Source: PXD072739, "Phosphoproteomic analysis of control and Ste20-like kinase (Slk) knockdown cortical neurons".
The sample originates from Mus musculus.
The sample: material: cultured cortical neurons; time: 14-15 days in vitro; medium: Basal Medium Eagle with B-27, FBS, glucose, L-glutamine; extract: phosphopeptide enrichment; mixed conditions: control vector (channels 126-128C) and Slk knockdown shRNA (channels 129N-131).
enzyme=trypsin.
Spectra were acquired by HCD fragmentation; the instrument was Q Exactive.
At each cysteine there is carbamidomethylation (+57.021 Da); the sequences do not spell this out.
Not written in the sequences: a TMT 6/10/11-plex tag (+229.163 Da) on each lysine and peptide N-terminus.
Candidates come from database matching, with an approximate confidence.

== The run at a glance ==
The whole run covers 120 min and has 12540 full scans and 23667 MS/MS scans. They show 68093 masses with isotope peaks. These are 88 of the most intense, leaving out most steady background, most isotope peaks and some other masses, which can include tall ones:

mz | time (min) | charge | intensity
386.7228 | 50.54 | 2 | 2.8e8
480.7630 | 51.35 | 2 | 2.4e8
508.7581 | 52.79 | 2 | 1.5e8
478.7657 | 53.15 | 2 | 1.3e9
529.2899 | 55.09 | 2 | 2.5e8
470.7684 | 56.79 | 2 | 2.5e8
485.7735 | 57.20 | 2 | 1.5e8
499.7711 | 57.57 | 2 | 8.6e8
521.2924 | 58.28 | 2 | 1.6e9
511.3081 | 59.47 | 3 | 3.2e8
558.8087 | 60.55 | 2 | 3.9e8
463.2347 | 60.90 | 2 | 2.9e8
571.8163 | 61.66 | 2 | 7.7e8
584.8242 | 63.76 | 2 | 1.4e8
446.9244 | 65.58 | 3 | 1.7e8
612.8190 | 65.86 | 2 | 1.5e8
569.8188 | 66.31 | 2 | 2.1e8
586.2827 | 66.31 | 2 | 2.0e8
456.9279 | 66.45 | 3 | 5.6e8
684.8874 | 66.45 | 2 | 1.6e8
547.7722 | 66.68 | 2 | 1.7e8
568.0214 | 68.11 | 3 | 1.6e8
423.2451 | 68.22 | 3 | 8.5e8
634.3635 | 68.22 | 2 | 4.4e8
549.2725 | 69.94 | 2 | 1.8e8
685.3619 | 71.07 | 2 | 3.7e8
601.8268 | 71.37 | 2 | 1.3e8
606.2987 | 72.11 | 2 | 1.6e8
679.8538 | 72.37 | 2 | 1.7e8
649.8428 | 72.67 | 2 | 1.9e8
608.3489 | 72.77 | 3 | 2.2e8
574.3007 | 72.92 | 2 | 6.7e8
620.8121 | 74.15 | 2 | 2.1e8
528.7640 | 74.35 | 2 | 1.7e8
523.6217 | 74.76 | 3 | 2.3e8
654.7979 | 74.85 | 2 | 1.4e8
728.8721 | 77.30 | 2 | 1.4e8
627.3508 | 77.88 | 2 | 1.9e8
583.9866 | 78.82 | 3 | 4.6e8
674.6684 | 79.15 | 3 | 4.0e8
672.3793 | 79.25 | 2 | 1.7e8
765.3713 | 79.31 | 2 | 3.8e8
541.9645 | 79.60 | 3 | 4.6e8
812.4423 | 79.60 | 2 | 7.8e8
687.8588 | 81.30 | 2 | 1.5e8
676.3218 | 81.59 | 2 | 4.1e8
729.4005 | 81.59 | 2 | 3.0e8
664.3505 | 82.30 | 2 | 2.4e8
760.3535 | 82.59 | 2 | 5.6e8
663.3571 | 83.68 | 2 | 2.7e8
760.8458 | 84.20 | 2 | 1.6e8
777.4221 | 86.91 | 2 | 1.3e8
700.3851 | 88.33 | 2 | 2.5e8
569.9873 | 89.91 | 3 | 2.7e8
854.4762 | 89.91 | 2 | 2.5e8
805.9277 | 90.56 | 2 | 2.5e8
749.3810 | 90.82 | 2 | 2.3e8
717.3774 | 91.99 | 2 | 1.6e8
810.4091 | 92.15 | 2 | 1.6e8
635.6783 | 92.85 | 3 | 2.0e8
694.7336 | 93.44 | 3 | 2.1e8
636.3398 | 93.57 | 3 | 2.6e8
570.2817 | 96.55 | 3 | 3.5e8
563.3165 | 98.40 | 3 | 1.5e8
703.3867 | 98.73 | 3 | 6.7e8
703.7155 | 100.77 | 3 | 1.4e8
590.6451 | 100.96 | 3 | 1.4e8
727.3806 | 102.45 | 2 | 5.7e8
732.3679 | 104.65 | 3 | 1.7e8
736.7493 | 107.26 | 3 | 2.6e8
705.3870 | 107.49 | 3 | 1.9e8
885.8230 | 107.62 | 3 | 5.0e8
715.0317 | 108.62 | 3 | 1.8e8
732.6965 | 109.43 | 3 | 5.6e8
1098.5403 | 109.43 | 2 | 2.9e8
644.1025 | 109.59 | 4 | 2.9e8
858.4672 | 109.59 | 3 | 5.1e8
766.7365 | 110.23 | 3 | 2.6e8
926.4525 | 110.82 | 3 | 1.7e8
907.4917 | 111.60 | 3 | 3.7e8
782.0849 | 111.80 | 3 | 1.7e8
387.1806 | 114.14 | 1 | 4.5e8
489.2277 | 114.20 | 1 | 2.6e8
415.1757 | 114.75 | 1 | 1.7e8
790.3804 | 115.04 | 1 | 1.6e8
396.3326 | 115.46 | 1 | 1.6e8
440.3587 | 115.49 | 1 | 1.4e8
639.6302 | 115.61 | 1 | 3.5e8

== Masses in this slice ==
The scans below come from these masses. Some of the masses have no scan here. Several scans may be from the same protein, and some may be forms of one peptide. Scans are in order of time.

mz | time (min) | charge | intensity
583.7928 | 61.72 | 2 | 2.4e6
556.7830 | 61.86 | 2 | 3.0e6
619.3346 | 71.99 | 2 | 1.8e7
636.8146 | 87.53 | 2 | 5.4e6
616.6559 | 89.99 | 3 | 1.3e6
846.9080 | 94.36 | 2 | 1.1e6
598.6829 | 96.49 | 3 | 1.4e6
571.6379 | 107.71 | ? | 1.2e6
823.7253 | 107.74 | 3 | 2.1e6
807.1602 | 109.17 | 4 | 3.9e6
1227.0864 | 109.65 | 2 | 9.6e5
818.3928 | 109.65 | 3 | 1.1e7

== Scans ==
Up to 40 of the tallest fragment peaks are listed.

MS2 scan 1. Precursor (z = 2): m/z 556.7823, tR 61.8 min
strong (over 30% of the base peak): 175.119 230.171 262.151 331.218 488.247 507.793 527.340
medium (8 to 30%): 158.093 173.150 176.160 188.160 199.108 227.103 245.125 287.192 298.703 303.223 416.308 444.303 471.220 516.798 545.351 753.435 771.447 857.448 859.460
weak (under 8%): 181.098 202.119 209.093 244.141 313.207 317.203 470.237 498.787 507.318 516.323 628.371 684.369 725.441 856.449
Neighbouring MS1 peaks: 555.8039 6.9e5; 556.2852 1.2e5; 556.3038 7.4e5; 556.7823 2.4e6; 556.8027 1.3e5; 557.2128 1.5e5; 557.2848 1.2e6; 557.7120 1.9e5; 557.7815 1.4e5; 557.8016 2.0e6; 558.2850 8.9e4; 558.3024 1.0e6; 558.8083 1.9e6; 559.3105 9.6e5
Fragment assignments: y1-NH3 (158.093), y1 (175.119), internal PE-CO (199.108), internal PE-H2O (209.093), internal PE (227.103), intact tag (230.171), y2-H2O (244.141), y2-NH3 (245.125), y2 (262.151), a1 (303.223), b1 (331.218), a2 (416.308), b2 (444.303), y4-H2O (470.237), y4-NH3 (471.220), y4 (488.247), parent-H3PO4²⁺ (507.793), b3-H3PO4 (527.340), y6-H3PO4 (684.369), b5-H3PO4 (753.435)
Match: TIT[Phospho]PESR 0.90
From: Protein piccolo (Pclo, Q9QYX7)

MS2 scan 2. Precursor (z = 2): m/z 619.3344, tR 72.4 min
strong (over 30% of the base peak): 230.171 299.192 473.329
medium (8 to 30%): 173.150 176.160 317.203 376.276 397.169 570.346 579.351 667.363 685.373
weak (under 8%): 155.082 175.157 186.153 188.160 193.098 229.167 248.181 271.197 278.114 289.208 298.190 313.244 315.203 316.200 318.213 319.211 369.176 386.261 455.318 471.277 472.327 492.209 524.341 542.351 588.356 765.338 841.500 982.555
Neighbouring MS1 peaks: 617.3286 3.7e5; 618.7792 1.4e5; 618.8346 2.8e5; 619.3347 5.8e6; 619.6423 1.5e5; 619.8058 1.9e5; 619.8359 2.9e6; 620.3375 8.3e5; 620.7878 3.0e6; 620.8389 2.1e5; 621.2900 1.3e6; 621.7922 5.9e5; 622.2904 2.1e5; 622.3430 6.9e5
Fragment assignments: internal PG (155.082), intact tag (230.171), a1 (369.176), y1 (376.276), b1 (397.169), y2-H2O (455.318), y2 (473.329), parent-H3PO4²⁺ (570.346), y3 (588.356), b5-H3PO4 (667.363), b5 (765.338), y6 (841.500)
Match: S[Phospho]PGVDPK 0.99
From: Protein piccolo (Pclo, Q9QYX7)

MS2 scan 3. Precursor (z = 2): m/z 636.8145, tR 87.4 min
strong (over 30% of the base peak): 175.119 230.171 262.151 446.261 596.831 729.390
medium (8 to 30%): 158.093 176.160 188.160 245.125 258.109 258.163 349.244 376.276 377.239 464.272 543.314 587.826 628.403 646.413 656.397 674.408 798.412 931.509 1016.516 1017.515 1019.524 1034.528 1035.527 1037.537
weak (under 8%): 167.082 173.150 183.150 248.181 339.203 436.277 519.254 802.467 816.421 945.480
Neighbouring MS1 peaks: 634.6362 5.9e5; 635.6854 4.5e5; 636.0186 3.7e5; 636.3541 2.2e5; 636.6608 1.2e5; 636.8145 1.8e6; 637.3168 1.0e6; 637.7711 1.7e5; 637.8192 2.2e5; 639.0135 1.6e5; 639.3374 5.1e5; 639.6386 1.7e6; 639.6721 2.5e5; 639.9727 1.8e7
Fragment assignments: y1-NH3 (158.093), y1 (175.119), intact tag (230.171), y2-NH3 (245.125), internal QE (258.109), y2 (262.151), internal PIQ (339.203), a1 (349.244), b1 (377.239), b2-H3PO4 (446.261), y4 (519.254), b3-H3PO4 (543.314), parent-H3PO4²⁺ (587.826), b4-H3PO4 (656.397), y6 (729.390), y7-H3PO4 (798.412)
Match: FS[Phospho]PIQESR 0.99
From: Protein piccolo (Pclo, Q9QYX7)

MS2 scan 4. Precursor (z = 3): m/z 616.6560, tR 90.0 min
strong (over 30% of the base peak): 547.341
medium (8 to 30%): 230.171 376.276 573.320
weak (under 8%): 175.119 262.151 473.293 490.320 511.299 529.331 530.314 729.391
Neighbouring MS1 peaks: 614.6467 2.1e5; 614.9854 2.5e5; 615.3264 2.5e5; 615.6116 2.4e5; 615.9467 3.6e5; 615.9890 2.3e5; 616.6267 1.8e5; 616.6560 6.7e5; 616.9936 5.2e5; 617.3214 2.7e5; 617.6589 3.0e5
Against scan 3, the neutral mass is about 575.33 Da heavier. Recurring here: that scan's y1, y2 and y6.
Fragment assignments: y1 (175.119), intact tag (230.171), y2 (262.151), b5-H3PO4²⁺ (511.299), y6 (729.391)
Match: MSKFS[Phospho]PIQESR 0.70; else MS[Phospho]KFSPIQESR 0.15
From: Protein piccolo (Pclo, Q9QYX7)

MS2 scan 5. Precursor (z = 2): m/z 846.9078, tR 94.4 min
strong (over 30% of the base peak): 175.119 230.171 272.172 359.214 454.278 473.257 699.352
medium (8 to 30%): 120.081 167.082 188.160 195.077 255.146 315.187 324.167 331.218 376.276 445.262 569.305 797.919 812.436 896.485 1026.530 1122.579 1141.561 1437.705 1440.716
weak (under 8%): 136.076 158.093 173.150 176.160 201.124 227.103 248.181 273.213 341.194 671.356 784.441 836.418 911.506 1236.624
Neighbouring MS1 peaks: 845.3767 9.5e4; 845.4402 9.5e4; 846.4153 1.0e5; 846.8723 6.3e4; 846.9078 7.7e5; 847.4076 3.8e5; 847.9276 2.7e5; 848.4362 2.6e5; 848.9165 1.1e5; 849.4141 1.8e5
Fragment assignments: y1-NH3 (158.093), y1 (175.119), internal PE (227.103), intact tag (230.171), y2-NH3 (255.146), y2 (272.172), a1 (331.218), y3-H3PO4 (341.194), b1 (359.214), a2 (445.262), y4-H3PO4 (454.278), b2 (473.257), y5-H3PO4 (569.305), a4 (671.356), b4 (699.352), a5 (784.441), parent-H3PO4²⁺ (797.919), b5 (812.436), y8-H3PO4 (896.485), b6 (911.506), b7 (1026.530), y10-H3PO4 (1122.579), b8 (1141.561), b9-H2O (1236.624)
Match: ENPELVDDLS[Phospho]PR 0.99
From: Protein piccolo (Pclo, Q9QYX7)

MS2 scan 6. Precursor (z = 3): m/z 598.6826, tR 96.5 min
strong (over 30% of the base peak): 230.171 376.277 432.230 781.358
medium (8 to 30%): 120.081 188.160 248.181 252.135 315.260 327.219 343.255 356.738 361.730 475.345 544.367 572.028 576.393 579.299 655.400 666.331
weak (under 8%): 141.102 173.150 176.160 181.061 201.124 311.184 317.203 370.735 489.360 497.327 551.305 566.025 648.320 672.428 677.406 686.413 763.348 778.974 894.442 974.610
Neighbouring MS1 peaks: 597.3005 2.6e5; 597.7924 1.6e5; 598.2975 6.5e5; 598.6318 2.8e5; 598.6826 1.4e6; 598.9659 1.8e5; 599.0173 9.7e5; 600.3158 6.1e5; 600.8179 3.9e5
Fragment assignments: intact tag (230.171), internal PGR (311.184), a1 (315.260), b4²⁺ (327.219), b1 (343.255), b5-H3PO4²⁺ (361.730), y1 (376.277), y2 (489.360), b3 (497.327), parent-H3PO4³⁺ (566.025), y3 (576.393), y11-H3PO4²⁺ (677.406), y7 (974.610)
Match: LPGRS[Phospho]PSTISLK 0.98
From: Protein piccolo (Pclo, Q9QYX7)

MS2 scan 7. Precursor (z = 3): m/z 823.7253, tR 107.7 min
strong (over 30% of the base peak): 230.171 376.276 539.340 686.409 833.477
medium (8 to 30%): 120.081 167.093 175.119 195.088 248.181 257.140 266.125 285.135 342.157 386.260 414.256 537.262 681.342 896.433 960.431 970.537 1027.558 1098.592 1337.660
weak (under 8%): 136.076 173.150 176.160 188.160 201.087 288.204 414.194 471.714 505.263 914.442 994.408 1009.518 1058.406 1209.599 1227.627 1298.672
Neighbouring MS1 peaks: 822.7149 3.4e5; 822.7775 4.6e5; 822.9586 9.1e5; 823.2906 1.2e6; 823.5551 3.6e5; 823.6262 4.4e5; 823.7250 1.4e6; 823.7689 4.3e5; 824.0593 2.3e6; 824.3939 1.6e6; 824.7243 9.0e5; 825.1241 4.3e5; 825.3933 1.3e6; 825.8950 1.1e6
Fragment assignments: imm F (120.081), imm Y (136.076), internal GH-CO (167.093), internal GH (195.088), internal AE (201.087), intact tag (230.171), internal HF-CO (257.140), internal AGH (266.125), internal HF (285.135), internal GHF (342.157), y1 (376.276), a2 (386.260), b2 (414.256), y2 (539.340), y3 (686.409), y4 (833.477), b7-H3PO4 (960.431), y5 (970.537), b7-CH4SO (994.408), y6 (1027.558), b7 (1058.406), y7 (1098.592), y8 (1227.627), y9 (1298.672)
Match: PSM[Oxidation]S[Phospho]DTNLAEAGHFFYK 0.80; else PSM[Oxidation]SDT[Phospho]NLAEAGHFFYK 0.15
From: Protein piccolo (Pclo, Q9QYX7)

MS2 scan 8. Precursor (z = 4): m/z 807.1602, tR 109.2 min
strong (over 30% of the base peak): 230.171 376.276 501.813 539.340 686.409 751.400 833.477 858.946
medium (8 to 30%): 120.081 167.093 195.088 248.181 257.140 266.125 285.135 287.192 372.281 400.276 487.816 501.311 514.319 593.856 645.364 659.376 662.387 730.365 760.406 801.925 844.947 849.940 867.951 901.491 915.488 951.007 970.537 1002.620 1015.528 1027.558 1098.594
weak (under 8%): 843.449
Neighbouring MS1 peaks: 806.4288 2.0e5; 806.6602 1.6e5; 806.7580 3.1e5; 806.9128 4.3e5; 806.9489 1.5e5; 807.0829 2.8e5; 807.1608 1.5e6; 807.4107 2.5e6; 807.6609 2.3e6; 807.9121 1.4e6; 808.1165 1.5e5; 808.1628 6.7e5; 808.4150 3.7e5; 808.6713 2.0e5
Fragment assignments: imm F (120.081), internal GH-CO (167.093), internal GH (195.088), intact tag (230.171), internal HF-CO (257.140), internal AGH (266.125), internal HF (285.135), b1 (287.192), a2 (372.281), y1 (376.276), b2 (400.276), b6²⁺ (501.813), b4 (514.319), y2 (539.340), b8²⁺ (593.856), b5 (645.364), b9²⁺ (659.376), y3 (686.409), b11-H3PO4²⁺ (751.400), b12-H3PO4²⁺ (801.925), y4 (833.477), b13-H3PO4²⁺ (858.946), b14-H3PO4²⁺ (915.488), b15-H3PO4²⁺ (951.007), y5 (970.537), b6 (1002.620), b16-H3PO4²⁺ (1015.528), y6 (1027.558), y7 (1098.594)
Match: GIGGMKPSMS[Phospho]DTNLAEAGHFFYK 0.70; else GIGGMKPSMSDT[Phospho]NLAEAGHFFYK 0.30
From: Protein piccolo (Pclo, Q9QYX7)

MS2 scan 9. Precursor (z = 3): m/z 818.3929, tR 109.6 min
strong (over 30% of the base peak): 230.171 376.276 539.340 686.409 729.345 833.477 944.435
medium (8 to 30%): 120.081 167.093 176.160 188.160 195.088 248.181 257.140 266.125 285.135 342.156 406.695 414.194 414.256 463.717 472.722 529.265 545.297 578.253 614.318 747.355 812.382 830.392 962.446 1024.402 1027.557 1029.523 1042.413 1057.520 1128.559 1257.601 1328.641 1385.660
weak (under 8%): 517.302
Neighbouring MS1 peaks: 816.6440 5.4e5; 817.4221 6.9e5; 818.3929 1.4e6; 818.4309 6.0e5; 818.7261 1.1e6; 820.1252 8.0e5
Fragment assignments: imm F (120.081), internal GH-CO (167.093), internal GH (195.088), intact tag (230.171), internal HF-CO (257.140), internal AGH (266.125), internal HF (285.135), internal GHF (342.156), y1 (376.276), b2 (414.256), a3 (517.302), y2 (539.340), b3 (545.297), y8²⁺ (614.318), y3 (686.409), b5-H2O (729.345), b5 (747.355), parent-H2O³⁺ (812.382), b6-H3PO4 (830.392), y4 (833.477), b7-H3PO4 (944.435), b7-H2O (1024.402), y6 (1027.557), b7 (1042.413), b8-H3PO4 (1057.520), b9-H3PO4 (1128.559), b10-H3PO4 (1257.601), b11-H3PO4 (1328.641), b12-H3PO4 (1385.660)
Match: PSMSDT[Phospho]NLAEAGHFFYK 0.50; else PSMS[Phospho]DTNLAEAGHFFYK 0.45
From: Protein piccolo (Pclo, Q9QYX7)

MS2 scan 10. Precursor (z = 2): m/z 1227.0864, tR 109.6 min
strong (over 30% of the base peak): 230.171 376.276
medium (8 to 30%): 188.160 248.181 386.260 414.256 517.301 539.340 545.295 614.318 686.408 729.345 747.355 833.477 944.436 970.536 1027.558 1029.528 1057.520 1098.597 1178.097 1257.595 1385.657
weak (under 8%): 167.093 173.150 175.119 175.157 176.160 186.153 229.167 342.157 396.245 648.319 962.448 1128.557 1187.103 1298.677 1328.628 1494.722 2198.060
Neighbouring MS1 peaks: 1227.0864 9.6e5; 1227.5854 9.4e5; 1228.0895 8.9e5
Fragment assignments: intact tag (230.171), internal GHF (342.157), y1 (376.276), a2 (386.260), b2-H2O (396.245), b2 (414.256), a3 (517.301), y2 (539.340), b3 (545.295), y8²⁺ (614.318), y3 (686.408), b5-H2O (729.345), b5 (747.355), y4 (833.477), b7-H3PO4 (944.436), y5 (970.536), y6 (1027.558), b8-H3PO4 (1057.520), y7 (1098.597), b9-H3PO4 (1128.557), parent-H3PO4²⁺ (1178.097), b10-H3PO4 (1257.595), y9 (1298.677), b11-H3PO4 (1328.628), b12-H3PO4 (1385.657)
Match: PSMSDT[Phospho]NLAEAGHFFYK 0.90; else PSMS[Phospho]DTNLAEAGHFFYK 0.10
From: Protein piccolo (Pclo, Q9QYX7)

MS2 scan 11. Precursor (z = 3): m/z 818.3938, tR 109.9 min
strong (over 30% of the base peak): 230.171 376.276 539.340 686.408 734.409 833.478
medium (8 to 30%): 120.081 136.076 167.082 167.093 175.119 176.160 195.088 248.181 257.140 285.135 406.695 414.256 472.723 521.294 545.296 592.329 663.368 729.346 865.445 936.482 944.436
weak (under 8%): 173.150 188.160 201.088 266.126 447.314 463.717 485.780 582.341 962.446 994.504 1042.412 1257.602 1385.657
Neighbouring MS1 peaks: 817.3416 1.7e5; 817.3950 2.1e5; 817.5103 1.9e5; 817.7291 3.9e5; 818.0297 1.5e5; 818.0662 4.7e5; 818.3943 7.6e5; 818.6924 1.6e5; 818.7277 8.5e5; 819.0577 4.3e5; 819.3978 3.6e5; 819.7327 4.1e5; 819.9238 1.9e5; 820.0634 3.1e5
The same neutral mass as scan 10, at another charge and at about the same time. A modification may sit on another residue here, which would move the fragments between the two sites. Recurring here: scan 10's b2, b3, y1, y2, y3 and y4.
Fragment assignments: imm F (120.081), imm Y (136.076), internal GH-CO (167.093), internal GH (195.088), internal AE (201.088), intact tag (230.171), internal HF-CO (257.140), internal AGH (266.126), internal HF (285.135), y1 (376.276), b2 (414.256), y2 (539.340), b3 (545.296), y3 (686.408), b5-H3PO4 (729.346), y4 (833.478), b7-H3PO4 (944.436), b7 (1042.412), b10-H3PO4 (1257.602), b12-H3PO4 (1385.657)
Match: PSMS[Phospho]DTNLAEAGHFFYK 0.90; else PSMSDT[Phospho]NLAEAGHFFYK 0.05
From: Protein piccolo (Pclo, Q9QYX7)

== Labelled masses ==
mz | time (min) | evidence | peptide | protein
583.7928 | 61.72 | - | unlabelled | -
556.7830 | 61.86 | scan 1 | TIT[Phospho]PESR | Pclo
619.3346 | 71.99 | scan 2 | S[Phospho]PGVDPK | Pclo
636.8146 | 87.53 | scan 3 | FS[Phospho]PIQESR | Pclo
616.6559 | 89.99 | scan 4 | MSKFS[Phospho]PIQESR (site uncertain) | Pclo
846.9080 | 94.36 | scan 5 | ENPELVDDLS[Phospho]PR | Pclo
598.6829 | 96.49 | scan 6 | LPGRS[Phospho]PSTISLK | Pclo
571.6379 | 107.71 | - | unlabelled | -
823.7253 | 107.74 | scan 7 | PSM[Oxidation]S[Phospho]DTNLAEAGHFFYK (site uncertain) | Pclo
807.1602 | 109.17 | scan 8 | GIGGMKPSMS[Phospho]DTNLAEAGHFFYK (site uncertain) | Pclo
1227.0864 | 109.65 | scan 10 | PSMSDT[Phospho]NLAEAGHFFYK (site uncertain) | Pclo
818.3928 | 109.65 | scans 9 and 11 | PSMS[Phospho]DTNLAEAGHFFYK (site uncertain) | Pclo

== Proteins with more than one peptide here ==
- Scans 1, 2, 3, 4, 5, 6, 7, 8, 9, 10 and 11: 8 peptides of Protein piccolo (Pclo, Q9QYX7). These scans cover residues 122-133, 1430-1441, 2184-2190, 2915-2937, 4128-4138 and 4544-4550 of its 5068 residues.